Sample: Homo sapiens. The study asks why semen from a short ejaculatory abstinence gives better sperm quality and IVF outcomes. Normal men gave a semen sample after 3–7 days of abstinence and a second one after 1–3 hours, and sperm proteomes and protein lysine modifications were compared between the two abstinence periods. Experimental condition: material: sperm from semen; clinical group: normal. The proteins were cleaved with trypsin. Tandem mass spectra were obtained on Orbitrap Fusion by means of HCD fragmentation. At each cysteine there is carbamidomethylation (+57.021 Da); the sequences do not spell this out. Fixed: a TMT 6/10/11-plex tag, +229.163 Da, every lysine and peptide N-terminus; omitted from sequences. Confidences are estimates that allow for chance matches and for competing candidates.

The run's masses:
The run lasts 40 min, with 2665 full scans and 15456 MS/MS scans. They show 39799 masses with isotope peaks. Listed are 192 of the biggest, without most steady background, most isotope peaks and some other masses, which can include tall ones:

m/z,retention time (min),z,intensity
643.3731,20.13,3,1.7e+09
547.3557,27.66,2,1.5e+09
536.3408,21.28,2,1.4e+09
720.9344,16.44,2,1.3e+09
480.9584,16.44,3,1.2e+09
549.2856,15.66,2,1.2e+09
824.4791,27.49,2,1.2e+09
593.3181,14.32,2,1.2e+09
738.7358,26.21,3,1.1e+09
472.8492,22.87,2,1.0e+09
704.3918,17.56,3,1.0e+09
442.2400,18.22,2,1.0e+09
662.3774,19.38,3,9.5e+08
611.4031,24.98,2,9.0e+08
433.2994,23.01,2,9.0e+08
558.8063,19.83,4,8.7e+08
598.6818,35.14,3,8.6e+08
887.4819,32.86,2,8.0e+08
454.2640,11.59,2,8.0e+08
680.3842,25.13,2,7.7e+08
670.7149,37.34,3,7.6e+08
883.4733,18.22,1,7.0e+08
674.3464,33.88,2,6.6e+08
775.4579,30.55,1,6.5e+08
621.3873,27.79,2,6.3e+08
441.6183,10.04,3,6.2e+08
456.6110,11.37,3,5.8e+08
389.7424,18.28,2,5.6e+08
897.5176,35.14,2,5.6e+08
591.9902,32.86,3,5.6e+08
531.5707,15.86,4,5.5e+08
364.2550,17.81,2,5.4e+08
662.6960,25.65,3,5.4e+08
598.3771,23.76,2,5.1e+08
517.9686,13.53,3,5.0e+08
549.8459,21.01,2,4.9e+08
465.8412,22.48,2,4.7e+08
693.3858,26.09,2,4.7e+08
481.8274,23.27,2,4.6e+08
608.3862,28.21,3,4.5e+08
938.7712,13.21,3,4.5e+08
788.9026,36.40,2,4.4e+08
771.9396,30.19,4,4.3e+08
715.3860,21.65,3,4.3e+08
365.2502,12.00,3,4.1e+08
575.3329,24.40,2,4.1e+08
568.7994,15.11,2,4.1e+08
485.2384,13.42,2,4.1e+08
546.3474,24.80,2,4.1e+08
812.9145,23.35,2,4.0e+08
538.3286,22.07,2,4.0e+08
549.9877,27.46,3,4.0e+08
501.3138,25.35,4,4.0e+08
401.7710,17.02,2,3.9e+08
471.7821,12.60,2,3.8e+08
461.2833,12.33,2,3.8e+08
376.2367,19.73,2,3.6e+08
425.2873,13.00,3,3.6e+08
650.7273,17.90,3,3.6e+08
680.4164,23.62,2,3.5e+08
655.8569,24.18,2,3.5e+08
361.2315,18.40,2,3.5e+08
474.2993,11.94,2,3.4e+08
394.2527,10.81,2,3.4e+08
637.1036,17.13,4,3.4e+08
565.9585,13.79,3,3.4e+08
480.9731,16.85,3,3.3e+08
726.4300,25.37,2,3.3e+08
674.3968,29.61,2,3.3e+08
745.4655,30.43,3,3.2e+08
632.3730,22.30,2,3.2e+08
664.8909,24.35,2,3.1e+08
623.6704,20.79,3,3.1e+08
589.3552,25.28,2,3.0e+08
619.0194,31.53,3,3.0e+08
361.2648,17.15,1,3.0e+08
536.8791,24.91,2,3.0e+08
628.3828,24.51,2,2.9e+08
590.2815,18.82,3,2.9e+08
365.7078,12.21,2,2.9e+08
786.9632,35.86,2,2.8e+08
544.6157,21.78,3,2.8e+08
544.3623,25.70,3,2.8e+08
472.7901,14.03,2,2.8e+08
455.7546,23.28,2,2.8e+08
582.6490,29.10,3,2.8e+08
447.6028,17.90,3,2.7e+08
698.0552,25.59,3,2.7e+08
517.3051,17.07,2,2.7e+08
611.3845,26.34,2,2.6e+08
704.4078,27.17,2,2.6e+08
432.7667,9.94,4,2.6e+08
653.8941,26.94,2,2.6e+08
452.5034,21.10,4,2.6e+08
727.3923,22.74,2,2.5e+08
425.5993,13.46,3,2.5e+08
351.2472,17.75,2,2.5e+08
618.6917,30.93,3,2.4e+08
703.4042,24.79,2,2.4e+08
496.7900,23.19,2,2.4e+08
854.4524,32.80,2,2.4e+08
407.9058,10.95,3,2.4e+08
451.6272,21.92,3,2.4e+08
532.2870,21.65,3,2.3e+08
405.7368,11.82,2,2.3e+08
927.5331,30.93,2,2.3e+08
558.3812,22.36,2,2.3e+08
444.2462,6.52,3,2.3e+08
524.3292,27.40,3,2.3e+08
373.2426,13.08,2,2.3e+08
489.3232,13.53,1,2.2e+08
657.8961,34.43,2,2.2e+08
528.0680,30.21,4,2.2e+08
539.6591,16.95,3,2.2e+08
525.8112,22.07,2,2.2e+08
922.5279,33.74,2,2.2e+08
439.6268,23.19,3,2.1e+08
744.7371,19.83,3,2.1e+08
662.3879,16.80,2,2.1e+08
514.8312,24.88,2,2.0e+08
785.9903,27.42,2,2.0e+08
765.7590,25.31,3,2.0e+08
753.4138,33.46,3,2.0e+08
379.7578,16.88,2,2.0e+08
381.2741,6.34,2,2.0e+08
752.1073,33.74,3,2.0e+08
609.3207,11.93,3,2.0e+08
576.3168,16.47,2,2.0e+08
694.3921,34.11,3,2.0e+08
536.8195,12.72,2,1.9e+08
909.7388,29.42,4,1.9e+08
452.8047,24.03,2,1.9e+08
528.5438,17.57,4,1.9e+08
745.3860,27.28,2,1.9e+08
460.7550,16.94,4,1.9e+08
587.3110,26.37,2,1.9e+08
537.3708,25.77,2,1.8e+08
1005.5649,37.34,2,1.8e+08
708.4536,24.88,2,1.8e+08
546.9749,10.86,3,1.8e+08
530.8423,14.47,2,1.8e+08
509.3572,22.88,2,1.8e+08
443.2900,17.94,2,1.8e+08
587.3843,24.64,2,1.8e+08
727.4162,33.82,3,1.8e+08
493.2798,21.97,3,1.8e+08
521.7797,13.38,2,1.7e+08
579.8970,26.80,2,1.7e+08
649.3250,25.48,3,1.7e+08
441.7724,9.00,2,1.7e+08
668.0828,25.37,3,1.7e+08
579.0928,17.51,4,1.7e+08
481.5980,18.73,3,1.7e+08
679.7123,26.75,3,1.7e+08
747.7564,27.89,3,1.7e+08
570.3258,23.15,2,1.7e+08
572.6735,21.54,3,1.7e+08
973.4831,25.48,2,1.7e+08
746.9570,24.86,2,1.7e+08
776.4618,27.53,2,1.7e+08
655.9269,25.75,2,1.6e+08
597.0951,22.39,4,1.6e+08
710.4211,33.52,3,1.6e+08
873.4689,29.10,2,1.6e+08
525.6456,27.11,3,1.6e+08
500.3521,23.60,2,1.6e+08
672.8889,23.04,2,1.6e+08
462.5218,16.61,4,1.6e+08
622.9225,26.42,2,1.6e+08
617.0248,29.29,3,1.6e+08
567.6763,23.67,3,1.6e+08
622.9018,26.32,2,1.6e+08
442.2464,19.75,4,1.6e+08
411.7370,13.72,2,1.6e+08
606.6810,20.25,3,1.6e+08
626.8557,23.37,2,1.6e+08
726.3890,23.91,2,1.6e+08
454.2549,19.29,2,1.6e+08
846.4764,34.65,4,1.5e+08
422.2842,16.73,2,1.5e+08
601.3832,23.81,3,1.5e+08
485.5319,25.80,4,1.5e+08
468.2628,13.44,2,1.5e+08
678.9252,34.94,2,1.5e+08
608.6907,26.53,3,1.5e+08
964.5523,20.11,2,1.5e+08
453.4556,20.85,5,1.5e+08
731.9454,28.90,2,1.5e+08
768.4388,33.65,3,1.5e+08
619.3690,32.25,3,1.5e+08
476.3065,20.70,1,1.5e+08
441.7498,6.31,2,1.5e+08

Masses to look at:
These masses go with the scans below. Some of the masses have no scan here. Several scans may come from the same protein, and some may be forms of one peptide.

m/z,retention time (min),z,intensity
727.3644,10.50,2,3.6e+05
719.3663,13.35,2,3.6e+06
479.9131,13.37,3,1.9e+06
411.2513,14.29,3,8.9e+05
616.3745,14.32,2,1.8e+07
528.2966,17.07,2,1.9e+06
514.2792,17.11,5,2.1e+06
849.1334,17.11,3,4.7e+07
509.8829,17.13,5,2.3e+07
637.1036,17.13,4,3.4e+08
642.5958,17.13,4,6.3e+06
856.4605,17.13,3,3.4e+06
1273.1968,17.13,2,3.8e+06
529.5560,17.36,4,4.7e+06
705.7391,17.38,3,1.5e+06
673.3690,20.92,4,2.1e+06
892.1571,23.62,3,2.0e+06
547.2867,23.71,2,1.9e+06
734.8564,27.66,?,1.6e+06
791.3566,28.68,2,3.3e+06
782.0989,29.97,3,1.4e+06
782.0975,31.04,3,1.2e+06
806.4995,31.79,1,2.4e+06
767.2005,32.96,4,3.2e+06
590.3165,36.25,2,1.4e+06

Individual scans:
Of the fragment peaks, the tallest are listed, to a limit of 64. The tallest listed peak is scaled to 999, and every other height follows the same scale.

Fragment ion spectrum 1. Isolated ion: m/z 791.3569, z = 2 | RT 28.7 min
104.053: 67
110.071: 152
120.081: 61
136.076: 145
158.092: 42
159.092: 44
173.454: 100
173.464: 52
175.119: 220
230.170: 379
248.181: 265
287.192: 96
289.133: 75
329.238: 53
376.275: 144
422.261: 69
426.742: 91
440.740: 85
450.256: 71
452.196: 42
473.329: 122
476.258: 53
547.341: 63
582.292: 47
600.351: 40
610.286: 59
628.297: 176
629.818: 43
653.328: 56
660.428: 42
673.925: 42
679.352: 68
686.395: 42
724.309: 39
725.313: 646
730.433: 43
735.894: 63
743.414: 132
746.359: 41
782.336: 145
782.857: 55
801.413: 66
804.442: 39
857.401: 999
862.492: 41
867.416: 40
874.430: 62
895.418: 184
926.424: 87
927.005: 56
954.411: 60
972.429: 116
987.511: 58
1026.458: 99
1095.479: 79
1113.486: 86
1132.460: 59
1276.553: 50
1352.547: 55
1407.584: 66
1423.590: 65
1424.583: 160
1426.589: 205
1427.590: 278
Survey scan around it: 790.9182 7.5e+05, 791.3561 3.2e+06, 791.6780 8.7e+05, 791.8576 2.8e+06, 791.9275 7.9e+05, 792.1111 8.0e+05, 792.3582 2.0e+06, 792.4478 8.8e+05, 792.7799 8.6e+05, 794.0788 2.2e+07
Labelled peaks: {"y1": 175.119, "y7": 857.401, "y8": 972.429, "y9": 1132.460, "b1": 287.192, "b2": 450.256, "b3": 610.286, "b4": 725.313, "b5": 782.336, "b6": 895.418, "b7": 1026.458, "b8": 1113.486, "b9": 1276.553, "b10": 1407.584, "y1-NH3": 158.092, "y2-NH3": 289.133, "y3-NH3": 452.196, "y8-H2O": 954.411, "b8-H2O": 1095.479, "a2": 422.261, "a3": 582.292, "imm M": 104.053, "imm Y": 136.076, "cleaved tag": 230.170}
Best hit: GYCN(deam)GLMSYMR [0.99]

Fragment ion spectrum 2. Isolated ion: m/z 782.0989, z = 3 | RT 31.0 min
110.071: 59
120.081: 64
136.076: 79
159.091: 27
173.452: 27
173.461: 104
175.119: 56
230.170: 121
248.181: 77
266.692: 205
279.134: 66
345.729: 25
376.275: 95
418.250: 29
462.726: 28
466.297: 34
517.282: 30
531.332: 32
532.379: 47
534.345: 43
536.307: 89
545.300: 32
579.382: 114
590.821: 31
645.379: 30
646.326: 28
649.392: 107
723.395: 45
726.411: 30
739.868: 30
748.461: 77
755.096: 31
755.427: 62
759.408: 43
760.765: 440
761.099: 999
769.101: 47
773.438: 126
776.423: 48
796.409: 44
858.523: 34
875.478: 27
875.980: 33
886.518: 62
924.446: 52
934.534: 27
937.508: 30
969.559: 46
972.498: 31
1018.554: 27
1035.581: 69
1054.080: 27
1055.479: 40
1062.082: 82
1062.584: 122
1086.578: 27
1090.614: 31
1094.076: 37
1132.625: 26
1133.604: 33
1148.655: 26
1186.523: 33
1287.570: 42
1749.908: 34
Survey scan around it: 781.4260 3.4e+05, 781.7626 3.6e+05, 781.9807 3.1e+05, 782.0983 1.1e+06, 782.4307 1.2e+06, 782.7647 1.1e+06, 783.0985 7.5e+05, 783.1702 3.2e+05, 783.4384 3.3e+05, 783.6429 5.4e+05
Labelled peaks: {"y1": 175.119, "y2": 532.379, "y2^2+": 266.692, "y6": 934.534, "y7": 1035.581, "y8": 1148.655, "b2": 418.250, "b3": 531.332, "b5": 645.379, "b6": 773.438, "b7": 886.518, "y7-NH3": 1018.554, "b6-H2O": 755.427, "b8-CH4SO": 969.559, "b9-CH4SO": 1132.625, "a7": 858.523, "precursor-CH4SO^3+": 760.765, "precursor-NH3^3+": 776.423, "imm Y": 136.076, "cleaved tag": 230.170, "precursor-CH4SO^3+ isotope": 761.099}
Best hit: STIGGQIM(ox)YLTGMVDKR [0.99]

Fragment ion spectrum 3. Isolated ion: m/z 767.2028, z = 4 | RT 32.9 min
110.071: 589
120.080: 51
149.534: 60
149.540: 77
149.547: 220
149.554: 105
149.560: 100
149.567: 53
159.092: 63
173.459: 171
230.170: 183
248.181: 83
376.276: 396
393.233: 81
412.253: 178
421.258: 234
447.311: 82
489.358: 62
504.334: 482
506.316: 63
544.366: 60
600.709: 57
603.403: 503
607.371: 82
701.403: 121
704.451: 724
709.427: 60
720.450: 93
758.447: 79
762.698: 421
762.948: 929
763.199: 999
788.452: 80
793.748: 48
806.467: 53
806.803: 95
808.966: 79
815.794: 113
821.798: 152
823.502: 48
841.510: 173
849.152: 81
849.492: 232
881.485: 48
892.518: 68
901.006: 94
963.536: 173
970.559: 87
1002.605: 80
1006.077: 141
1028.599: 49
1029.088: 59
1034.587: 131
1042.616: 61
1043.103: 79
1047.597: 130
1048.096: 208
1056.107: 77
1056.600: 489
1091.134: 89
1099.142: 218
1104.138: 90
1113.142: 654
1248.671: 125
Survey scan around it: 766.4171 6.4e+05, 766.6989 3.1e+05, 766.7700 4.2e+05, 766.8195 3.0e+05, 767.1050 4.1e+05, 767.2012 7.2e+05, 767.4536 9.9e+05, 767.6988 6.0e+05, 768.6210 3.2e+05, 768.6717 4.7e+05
Labelled peaks: {"y1": 376.276, "y2": 504.334, "y3": 603.403, "y4": 704.451, "y5": 841.510, "y5^2+": 421.258, "b1": 393.233, "b2": 506.316, "b3": 607.371, "b4": 720.450, "b5": 849.492, "b6": 963.536, "b9": 1248.671, "b12^2+": 808.966, "b14^2+": 901.006, "b16^2+": 1006.077, "b17^2+": 1056.600, "b18^2+": 1113.142, "b20^3+": 821.798, "y5-H2O": 823.502, "y5-H2O^2+": 412.253, "b17-H2O^2+": 1047.597, "b17-NH3^2+": 1048.096, "b18-H2O^2+": 1104.138, "precursor-H2O^4+": 762.698, "precursor-NH3^4+": 762.948, "imm H": 110.071, "cleaved tag": 230.170, "precursor-NH3^4+ isotope": 763.199}
Best hit: YLTLENVADLVRPSPLTLHTVQK [0.99]

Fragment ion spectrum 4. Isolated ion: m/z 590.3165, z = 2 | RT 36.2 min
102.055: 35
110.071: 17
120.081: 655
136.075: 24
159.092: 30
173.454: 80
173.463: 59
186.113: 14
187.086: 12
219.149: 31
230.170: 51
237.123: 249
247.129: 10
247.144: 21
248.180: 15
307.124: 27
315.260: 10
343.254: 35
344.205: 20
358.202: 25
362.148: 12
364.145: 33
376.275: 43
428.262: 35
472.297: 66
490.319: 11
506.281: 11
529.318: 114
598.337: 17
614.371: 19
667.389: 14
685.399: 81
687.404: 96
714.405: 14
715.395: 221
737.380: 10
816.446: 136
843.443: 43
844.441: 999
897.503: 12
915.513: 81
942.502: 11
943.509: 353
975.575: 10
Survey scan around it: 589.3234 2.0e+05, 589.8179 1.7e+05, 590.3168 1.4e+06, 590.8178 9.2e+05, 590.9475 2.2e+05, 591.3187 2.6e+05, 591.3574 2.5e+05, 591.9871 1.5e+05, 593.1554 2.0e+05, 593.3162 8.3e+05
Labelled peaks: {"y2": 237.123, "b1": 343.254, "b2": 472.297, "b3": 529.318, "b4": 715.395, "b5": 844.441, "b6": 943.509, "a1": 315.260, "a4": 687.404, "a5": 816.446, "a6": 915.513, "internal VF-CO": 219.149, "internal VF": 247.144, "imm E": 102.055, "imm F": 120.081, "imm W": 159.092, "cleaved tag": 230.170}
Best hit: LEGWEVFA [0.98]

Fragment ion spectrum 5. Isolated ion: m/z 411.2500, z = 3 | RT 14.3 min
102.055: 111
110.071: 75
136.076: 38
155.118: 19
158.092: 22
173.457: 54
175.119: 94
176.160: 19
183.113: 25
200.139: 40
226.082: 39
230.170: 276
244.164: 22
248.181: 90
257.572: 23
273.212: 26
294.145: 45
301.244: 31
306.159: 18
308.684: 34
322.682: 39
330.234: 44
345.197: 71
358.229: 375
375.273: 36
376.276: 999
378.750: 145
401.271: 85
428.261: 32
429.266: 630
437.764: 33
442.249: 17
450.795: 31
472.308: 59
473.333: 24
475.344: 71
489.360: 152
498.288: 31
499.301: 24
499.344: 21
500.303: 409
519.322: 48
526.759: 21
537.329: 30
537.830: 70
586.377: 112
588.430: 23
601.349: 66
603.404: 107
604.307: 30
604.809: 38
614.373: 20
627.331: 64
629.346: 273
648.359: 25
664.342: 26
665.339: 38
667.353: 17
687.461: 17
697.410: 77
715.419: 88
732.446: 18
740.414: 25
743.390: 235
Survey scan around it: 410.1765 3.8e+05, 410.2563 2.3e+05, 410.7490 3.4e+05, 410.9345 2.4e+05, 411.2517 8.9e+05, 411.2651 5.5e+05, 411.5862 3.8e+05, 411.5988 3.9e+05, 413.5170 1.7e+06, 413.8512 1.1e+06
Labelled peaks: {"y1": 376.276, "y2": 489.360, "y3": 603.404, "y4": 732.446, "y6^2+": 437.764, "b1": 358.229, "b2": 429.266, "b3": 500.303, "b4": 629.346, "b5": 743.390, "y3-NH3": 586.377, "y4-NH3": 715.419, "a1": 330.234, "a2": 401.271, "a3": 472.308, "a4": 601.349, "imm E": 102.055, "cleaved tag": 230.170}
Best hit: QAAENIK [0.90]

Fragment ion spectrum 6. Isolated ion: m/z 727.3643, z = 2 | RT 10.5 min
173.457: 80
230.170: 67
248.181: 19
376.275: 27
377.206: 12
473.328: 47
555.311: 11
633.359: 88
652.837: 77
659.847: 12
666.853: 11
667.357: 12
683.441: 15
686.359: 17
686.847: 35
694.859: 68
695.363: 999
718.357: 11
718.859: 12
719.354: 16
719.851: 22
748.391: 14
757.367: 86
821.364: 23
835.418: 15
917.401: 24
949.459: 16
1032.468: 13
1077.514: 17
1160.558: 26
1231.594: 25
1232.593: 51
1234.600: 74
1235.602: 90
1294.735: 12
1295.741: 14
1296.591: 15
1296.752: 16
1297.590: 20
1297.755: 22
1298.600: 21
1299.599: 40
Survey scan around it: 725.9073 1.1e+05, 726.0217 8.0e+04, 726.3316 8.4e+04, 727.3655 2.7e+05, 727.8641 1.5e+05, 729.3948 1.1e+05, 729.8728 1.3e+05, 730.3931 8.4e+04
Labelled peaks: {"y1": 376.275, "y2": 473.328, "y3": 633.359, "y4": 748.391, "y5": 835.418, "y6": 949.459, "y7": 1077.514, "b1": 377.206, "b5": 821.364, "b3-CH4SO": 555.311, "b5-CH4SO": 757.367, "b6-CH4SO": 917.401, "precursor-CH4SO^2+": 695.363, "precursor-H2O^2+": 718.357, "precursor-NH3^2+": 718.859, "cleaved tag": 230.170}
Best hit: M(ox)QNSDCPK [0.90]

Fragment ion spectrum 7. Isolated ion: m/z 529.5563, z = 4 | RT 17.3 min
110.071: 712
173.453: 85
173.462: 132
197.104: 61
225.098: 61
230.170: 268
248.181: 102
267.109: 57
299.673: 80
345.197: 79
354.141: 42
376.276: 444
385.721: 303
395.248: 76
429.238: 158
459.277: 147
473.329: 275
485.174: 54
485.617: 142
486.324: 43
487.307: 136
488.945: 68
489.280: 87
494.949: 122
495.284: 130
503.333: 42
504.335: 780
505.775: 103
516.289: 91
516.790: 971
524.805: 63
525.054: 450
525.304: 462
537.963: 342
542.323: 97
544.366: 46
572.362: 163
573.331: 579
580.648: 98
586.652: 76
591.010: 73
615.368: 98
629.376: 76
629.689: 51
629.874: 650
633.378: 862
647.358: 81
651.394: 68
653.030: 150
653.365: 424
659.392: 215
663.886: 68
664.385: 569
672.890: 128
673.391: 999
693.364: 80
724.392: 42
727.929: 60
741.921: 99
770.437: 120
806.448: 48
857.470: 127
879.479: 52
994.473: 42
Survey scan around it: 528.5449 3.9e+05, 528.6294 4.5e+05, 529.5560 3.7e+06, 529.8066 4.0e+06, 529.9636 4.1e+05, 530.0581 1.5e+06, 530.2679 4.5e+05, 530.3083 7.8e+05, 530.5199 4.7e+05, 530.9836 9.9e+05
Labelled peaks: {"y1": 376.276, "y2": 504.335, "y3": 633.378, "y4": 770.437, "y4^2+": 385.721, "y5": 857.470, "y5^2+": 429.238, "y7^2+": 542.323, "y11^3+": 591.010, "b1": 345.197, "b3^2+": 395.248, "b4^2+": 459.277, "b5^2+": 516.790, "b6^2+": 573.331, "b7^2+": 629.874, "b8^2+": 673.391, "b9^2+": 741.921, "b9^3+": 494.949, "b10^2+": 806.448, "b10^3+": 537.963, "b11^3+": 580.648, "y2-H2O": 486.324, "y2-NH3": 487.307, "y3-H2O": 615.368, "b8-H2O^2+": 664.385, "precursor-H2O^4+": 525.054, "precursor-NH3^4+": 525.304, "internal SH-CO": 197.104, "internal SH": 225.098, "internal HE": 267.109, "internal SHE": 354.141, "imm H": 110.071, "cleaved tag": 230.170, "b9^3+ isotope": 495.284}
Best hit: DSKQDLLSHEQK [0.99]

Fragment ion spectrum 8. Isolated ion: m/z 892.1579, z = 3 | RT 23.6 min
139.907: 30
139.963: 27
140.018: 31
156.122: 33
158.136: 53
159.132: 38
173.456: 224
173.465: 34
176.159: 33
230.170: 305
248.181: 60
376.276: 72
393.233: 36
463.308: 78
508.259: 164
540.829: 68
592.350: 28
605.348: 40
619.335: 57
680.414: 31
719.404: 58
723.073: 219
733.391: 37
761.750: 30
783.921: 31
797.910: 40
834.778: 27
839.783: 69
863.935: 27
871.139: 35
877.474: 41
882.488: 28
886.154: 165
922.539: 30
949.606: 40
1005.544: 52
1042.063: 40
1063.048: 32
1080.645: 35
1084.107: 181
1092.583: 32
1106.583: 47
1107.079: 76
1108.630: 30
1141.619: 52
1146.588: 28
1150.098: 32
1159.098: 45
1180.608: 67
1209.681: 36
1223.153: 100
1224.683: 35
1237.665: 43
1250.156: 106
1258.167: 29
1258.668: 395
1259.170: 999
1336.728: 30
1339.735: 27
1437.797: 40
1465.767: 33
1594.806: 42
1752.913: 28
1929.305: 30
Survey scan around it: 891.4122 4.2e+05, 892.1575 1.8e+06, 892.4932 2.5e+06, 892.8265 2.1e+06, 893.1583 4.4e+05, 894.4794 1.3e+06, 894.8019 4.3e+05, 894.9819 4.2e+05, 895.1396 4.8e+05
Labelled peaks: {"y1": 376.276, "y2": 463.308, "y3": 592.350, "y4": 949.606, "y5": 1080.645, "y5^2+": 540.829, "y6": 1209.681, "y6^2+": 605.348, "y8": 1437.797, "y8^2+": 719.404, "y9^2+": 783.921, "y10": 1752.913, "y12^2+": 1084.107, "y12^3+": 723.073, "y13^2+": 1141.619, "b1": 393.233, "b2": 508.259, "b4": 922.539, "b5": 1108.630, "b6": 1237.665, "b6^2+": 619.335, "b7": 1336.728, "b8": 1465.767, "b8^2+": 733.391, "b9": 1594.806, "b9^2+": 797.910, "b11^2+": 1042.063, "b12^2+": 1106.583, "b13^2+": 1150.098, "precursor-H2O^3+": 886.154, "cleaved tag": 230.170, "b12^2+ isotope": 1107.079}
Best hit: YDGKWEVEEMKESK [0.99]

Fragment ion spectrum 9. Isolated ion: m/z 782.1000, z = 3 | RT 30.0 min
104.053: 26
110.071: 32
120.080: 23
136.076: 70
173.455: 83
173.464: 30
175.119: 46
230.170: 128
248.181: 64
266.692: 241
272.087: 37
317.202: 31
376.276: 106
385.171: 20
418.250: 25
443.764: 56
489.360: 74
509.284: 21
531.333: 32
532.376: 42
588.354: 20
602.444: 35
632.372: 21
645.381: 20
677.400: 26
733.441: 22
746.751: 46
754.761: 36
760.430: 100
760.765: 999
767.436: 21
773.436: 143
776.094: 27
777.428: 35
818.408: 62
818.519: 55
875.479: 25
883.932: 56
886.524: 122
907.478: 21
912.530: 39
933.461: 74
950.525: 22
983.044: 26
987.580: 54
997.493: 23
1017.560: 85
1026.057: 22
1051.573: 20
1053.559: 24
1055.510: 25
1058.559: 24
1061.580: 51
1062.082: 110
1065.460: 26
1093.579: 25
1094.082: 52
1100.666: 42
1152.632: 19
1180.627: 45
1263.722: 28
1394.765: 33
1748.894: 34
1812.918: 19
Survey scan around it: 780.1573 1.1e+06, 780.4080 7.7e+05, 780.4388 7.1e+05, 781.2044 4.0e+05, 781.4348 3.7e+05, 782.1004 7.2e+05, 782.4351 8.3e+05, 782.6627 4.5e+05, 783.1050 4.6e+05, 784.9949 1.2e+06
The same precursor as scan 2. A modification may sit on another residue here, which would move the fragments between the two sites. Shared peaks include that scan's b2, b3, b5, b6, b7, y1, y2 and y2^2+.
Labelled peaks: {"y1": 175.119, "y2": 532.376, "y2^2+": 266.692, "y6": 950.525, "y7": 1051.573, "y14^2+": 907.478, "b1": 317.202, "b2": 418.250, "b3": 531.333, "b4": 588.354, "b5": 645.381, "b6": 773.436, "b7": 886.524, "b8": 1017.560, "b9": 1180.627, "b11": 1394.765, "b15": 1812.918, "y7-CH4SO": 987.580, "y8-CH4SO": 1100.666, "y9-CH4SO": 1263.722, "y11-H2O^2+": 777.428, "y14-CH4SO^2+": 875.479, "a9": 1152.632, "precursor-CH4SO^3+": 760.765, "precursor-H2O^3+": 776.094, "imm M": 104.053, "imm Y": 136.076, "cleaved tag": 230.170}
Best hit: STIGGQIMYLTGM(ox)VDKR [0.99]

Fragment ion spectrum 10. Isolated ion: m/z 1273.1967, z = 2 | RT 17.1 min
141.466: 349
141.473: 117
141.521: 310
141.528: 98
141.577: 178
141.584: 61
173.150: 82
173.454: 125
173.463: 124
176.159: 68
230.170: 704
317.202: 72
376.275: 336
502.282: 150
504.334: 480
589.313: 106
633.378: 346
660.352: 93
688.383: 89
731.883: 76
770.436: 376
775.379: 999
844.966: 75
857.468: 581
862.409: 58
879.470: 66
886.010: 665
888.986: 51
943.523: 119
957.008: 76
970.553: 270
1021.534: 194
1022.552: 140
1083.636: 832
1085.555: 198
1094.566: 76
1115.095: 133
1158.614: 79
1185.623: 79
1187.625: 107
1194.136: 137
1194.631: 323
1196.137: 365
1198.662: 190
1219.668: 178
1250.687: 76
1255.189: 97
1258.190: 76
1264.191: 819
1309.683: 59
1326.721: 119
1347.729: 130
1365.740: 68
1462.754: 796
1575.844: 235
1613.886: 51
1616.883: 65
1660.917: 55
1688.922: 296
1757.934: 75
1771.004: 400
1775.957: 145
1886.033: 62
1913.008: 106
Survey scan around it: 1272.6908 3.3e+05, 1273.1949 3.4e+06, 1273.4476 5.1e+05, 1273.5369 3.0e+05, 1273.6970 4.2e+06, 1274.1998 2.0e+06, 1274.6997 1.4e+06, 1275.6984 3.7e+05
Compared with scan 7, the neutral mass is about 430.18 Da heavier. The peaks in common include that scan's y1, y2, y3, y4 and y5. Shifted by that mass, divided by the ion's charge: that scan's b1 to 775.379 (b6 here), b5^2+ to 731.883 (b10^2+ here), b7^2+ to 844.966 (b12^2+ here), b9^2+ to 957.008 (b14^2+ here), b10^2+ to 1021.534 (b15^2+ here).
Labelled peaks: {"y1": 376.275, "y2": 504.334, "y3": 633.378, "y4": 770.436, "y5": 857.468, "y6": 970.553, "y7": 1083.636, "y8": 1198.662, "y9": 1326.721, "y11": 1771.004, "y11^2+": 886.010, "y12": 1886.033, "y12^2+": 943.523, "y14^2+": 1022.552, "y16^2+": 1115.095, "b1": 317.202, "b3": 502.282, "b4": 589.313, "b5": 660.352, "b6": 775.379, "b7": 862.409, "b8": 1219.668, "b9": 1347.729, "b10": 1462.754, "b10^2+": 731.883, "b11": 1575.844, "b12": 1688.922, "b12^2+": 844.966, "b13": 1775.957, "b14": 1913.008, "b14^2+": 957.008, "b15^2+": 1021.534, "b16^2+": 1085.555, "b13-H2O": 1757.934, "b13-H2O^2+": 879.470, "a12": 1660.917, "precursor-H2O^2+": 1264.191, "internal DSKQ": 688.383, "cleaved tag": 230.170}
Best hit: SGQSADSKQDLLSHEQK [0.99]

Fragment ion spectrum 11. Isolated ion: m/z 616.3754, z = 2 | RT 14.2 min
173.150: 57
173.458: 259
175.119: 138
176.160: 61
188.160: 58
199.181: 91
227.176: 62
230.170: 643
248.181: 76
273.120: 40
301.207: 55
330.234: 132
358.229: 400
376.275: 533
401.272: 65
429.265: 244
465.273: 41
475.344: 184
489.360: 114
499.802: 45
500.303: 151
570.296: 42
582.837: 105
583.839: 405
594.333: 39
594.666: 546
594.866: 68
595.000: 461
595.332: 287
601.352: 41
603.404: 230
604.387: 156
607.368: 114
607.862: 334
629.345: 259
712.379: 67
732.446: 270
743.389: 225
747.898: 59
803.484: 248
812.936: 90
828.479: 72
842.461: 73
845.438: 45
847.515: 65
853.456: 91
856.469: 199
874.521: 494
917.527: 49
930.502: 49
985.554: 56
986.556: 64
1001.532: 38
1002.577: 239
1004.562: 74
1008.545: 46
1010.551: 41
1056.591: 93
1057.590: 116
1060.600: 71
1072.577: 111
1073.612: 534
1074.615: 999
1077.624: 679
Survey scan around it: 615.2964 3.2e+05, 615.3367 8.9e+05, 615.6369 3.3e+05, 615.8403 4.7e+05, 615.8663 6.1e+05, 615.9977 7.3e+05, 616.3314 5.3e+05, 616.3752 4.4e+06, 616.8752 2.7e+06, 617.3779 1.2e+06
The same neutral mass as scan 5, at another charge and at about the same time. Recurring here: scan 5's b2, b3, b4, b5, y1, y2, y3 and y4.
Labelled peaks: {"y1": 376.275, "y2": 489.360, "y3": 603.404, "y4": 732.446, "y5": 803.484, "y6": 874.521, "b1": 358.229, "b2": 429.265, "b3": 500.303, "b4": 629.345, "b5": 743.389, "b6": 856.469, "a1": 330.234, "a2": 401.272, "a4": 601.352, "a6": 828.479, "precursor-H2O^2+": 607.368, "precursor-NH3^2+": 607.862, "cleaved tag": 230.170}
Best hit: QAAENIK [0.99]

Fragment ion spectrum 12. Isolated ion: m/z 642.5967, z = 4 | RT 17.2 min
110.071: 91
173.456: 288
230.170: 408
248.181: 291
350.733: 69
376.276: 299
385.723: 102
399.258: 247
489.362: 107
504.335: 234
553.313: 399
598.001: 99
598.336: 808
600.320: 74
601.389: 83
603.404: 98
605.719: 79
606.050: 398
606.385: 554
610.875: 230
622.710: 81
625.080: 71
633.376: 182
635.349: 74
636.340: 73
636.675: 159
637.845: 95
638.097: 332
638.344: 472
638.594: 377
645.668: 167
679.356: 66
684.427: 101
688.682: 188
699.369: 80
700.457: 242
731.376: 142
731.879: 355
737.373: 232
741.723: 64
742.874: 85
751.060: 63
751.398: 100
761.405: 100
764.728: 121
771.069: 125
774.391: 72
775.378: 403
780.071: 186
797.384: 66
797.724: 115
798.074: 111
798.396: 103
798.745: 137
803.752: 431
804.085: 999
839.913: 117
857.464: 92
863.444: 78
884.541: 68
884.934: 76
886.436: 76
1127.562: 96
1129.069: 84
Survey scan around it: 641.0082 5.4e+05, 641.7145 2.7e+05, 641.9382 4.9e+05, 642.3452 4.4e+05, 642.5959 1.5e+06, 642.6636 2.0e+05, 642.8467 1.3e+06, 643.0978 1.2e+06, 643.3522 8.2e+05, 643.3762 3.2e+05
Compared with scan 10, this peptide measures about 21.98 Da heavier. The peaks in common include that scan's b6, y1, y2, y3 and y5. Moved by the same mass, divided by the ion's charge: scan 10's b10^2+ to 742.874.
Labelled peaks: {"y1": 376.276, "y2": 504.335, "y3": 633.376, "y4^2+": 385.723, "y5": 857.464, "y11^3+": 598.336, "y12^3+": 636.675, "y16^3+": 751.060, "b6": 775.378, "b10^2+": 742.874, "b14^3+": 645.668, "b15^3+": 688.682, "b16^3+": 731.376, "precursor-H2O^4+": 638.097, "precursor-NH3^4+": 638.344, "imm H": 110.071, "cleaved tag": 230.170, "precursor-NH3^4+ isotope": 638.594, "y16^3+ isotope": 751.398}
Best hit: SGQSADSKQDLLSHEQK with a sodium ion in place of a proton (+21.982 Da); the site is not settled [0.90]

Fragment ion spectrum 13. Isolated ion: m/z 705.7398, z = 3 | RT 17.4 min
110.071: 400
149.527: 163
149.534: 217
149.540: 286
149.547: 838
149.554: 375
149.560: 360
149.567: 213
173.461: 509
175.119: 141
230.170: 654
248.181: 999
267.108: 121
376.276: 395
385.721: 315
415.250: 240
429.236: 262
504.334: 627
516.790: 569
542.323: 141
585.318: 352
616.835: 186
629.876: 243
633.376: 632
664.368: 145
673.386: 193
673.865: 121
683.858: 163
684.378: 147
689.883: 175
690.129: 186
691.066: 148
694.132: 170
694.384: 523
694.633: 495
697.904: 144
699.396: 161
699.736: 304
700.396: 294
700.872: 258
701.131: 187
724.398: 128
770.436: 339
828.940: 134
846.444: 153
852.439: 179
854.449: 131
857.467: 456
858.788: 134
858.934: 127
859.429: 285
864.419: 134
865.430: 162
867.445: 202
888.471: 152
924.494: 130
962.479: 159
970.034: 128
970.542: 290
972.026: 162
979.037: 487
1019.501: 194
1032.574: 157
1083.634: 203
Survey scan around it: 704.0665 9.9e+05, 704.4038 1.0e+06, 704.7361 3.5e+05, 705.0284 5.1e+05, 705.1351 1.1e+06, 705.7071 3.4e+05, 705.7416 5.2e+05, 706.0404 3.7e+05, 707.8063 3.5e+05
Same neutral mass as scan 7, in a different charge state and at about the same time. Shared peaks include that scan's y1, y2, y3, y4, y4^2+, y5, y5^2+ and y7^2+.
Labelled peaks: {"y1": 376.276, "y2": 504.334, "y3": 633.376, "y4": 770.436, "y4^2+": 385.721, "y5": 857.467, "y5^2+": 429.236, "y7": 1083.634, "y7^2+": 542.323, "b5": 1032.574, "b5^2+": 516.790, "b7^2+": 629.876, "b8^2+": 673.386, "precursor-H2O^3+": 699.736, "imm H": 110.071, "cleaved tag": 230.170}
Best hit: DSKQDLLSHEQK [0.99]

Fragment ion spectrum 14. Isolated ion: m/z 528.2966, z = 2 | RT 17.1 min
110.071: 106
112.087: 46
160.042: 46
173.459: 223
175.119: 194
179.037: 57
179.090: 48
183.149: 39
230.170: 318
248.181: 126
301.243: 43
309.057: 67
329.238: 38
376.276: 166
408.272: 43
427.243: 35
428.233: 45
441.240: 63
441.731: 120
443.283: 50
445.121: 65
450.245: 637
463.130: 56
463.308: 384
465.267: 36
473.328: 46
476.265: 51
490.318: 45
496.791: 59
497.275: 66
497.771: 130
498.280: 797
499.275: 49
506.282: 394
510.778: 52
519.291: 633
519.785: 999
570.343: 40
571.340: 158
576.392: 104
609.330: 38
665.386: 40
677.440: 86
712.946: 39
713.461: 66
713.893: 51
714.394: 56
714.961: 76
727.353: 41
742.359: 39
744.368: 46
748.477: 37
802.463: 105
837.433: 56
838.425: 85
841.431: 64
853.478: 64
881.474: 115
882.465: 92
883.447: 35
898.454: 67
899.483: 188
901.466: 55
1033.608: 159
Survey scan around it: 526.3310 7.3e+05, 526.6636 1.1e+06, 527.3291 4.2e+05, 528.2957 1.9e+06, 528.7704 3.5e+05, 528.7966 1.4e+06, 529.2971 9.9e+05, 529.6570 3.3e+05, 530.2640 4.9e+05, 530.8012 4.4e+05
Labelled peaks: nothing assigned
Best hit: no reliable match

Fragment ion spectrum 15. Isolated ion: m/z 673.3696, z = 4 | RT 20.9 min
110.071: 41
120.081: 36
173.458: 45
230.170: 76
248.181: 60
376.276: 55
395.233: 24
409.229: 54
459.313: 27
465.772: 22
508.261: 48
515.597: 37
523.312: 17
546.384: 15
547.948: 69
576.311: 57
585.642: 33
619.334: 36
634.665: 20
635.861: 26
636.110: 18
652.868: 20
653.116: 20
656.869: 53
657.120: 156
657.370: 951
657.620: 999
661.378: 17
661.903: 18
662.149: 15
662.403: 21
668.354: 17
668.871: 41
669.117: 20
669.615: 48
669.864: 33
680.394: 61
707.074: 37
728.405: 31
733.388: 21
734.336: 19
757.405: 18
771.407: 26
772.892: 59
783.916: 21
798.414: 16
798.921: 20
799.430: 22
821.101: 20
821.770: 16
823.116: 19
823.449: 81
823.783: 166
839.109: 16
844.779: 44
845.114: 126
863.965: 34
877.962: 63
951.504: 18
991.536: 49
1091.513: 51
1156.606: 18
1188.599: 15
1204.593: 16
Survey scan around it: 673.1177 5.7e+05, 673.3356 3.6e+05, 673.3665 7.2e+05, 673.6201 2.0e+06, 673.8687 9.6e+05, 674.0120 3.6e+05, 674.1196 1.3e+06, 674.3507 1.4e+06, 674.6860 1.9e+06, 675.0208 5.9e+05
Relative to scan 8, the neutral mass is about 16.00 Da heavier. Recurring here: scan 8's b2, b6^2+, b8^2+ and y1. Moved by the same mass, divided by the ion's charge: that scan's y12^3+ to 728.405.
Labelled peaks: {"y1": 376.276, "y6^3+": 409.229, "y12^3+": 728.405, "b2": 508.261, "b6^2+": 619.334, "b7^2+": 668.871, "b8^2+": 733.388, "precursor-CH4SO^4+": 657.370, "precursor-NH3^4+": 669.117, "cleaved tag": 230.170, "precursor-CH4SO^4+ isotope": 657.620}
Best hit: YDGKWEVEEM(ox)KESK [0.90]

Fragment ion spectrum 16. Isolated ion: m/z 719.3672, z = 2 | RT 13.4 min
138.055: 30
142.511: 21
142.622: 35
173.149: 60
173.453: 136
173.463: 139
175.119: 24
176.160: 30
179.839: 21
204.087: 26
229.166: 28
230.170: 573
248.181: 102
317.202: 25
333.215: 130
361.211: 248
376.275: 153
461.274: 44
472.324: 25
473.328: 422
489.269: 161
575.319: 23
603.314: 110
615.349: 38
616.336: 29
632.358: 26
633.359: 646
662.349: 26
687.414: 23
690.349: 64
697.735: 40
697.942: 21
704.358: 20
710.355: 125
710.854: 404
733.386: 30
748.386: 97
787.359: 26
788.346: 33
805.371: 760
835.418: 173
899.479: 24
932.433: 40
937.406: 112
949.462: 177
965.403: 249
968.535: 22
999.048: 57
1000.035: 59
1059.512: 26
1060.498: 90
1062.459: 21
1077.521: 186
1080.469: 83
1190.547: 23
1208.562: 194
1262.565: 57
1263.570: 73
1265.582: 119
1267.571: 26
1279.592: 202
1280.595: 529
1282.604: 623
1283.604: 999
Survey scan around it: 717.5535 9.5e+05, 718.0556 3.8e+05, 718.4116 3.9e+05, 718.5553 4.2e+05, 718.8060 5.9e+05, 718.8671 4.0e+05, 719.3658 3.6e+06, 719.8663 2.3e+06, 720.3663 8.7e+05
Relative to scan 6, this peptide measures about 15.99 Da lighter. Recurring here: that scan's y1, y2, y3, y4, y5, y6 and y7. Moved by the same mass: scan 6's b1 to 361.211, b5 to 805.371.
Labelled peaks: {"y1": 376.275, "y2": 473.328, "y3": 633.359, "y4": 748.386, "y5": 835.418, "y6": 949.462, "y7": 1077.521, "b1": 361.211, "b2": 489.269, "b3": 603.314, "b4": 690.349, "b5": 805.371, "b6": 965.403, "b7": 1062.459, "y3-H2O": 615.349, "y3-NH3": 616.336, "y6-NH3": 932.433, "y7-H2O": 1059.512, "y7-NH3": 1060.498, "b5-H2O": 787.359, "b5-NH3": 788.346, "a1": 333.215, "a2": 461.274, "a3": 575.319, "a4": 662.349, "a6": 937.406, "precursor-H2O^2+": 710.355, "precursor-NH3^2+": 710.854, "cleaved tag": 230.170}
Best hit: MQNSDCPK [0.99]

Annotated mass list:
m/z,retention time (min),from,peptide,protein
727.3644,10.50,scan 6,M(ox)QNSDCPK,RNASE13
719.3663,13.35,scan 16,MQNSDCPK,RNASE13
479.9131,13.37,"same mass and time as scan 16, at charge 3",MQNSDCPK,RNASE13
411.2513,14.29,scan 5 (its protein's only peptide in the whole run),QAAENIK,LYPLA1 (rests on one peptide)
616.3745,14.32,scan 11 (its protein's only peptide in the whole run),QAAENIK,LYPLA1 (rests on one peptide)
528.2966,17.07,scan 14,unknown,-
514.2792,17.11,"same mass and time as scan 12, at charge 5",SGQSADSKQDLLSHEQK + a sodium ion in place of a proton (+21.982 Da) (site open),SEMG2
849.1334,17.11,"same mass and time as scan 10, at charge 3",SGQSADSKQDLLSHEQK,SEMG2
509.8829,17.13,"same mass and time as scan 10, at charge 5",SGQSADSKQDLLSHEQK,SEMG2
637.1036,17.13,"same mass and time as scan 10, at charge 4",SGQSADSKQDLLSHEQK,SEMG2
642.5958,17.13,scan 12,"SGQSADSKQDLLSHEQK, carrying a sodium ion in place of a proton (+21.982 Da) at an undetermined site",SEMG2
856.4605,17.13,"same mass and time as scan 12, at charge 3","SGQSADSKQDLLSHEQK plus a sodium ion in place of a proton (+21.982 Da), site not determined",SEMG2
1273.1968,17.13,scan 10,SGQSADSKQDLLSHEQK,SEMG2
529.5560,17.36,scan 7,DSKQDLLSHEQK,SEMG2
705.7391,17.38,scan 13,DSKQDLLSHEQK,SEMG2
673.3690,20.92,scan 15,YDGKWEVEEM(ox)KESK,CANX
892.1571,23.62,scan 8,YDGKWEVEEMKESK,CANX
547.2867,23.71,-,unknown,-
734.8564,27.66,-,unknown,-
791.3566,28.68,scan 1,GYCN(deam)GLMSYMR,RNASE13
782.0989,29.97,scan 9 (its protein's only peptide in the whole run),STIGGQIMYLTGM(ox)VDKR,GSPT1 (rests on one peptide)
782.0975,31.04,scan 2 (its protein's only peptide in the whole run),STIGGQIM(ox)YLTGMVDKR,GSPT1 (rests on one peptide)
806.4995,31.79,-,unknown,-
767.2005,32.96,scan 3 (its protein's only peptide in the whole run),YLTLENVADLVRPSPLTLHTVQK,TPP1 (rests on one peptide)
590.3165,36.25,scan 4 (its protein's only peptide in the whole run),LEGWEVFA,NDUFA11 (rests on one peptide)

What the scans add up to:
- Scans 1, 6 and 16: 2 peptides of Probable inactive ribonuclease-like protein 13 (RNASE13, Q5GAN3). These scans cover residues 50-60 and 63-70 of its 156 residues.
- Scans 7, 10, 12 and 13: 2 peptides of Semenogelin-2 (SEMG2, Q02383). These scans cover residues 527-543 of its 582 residues.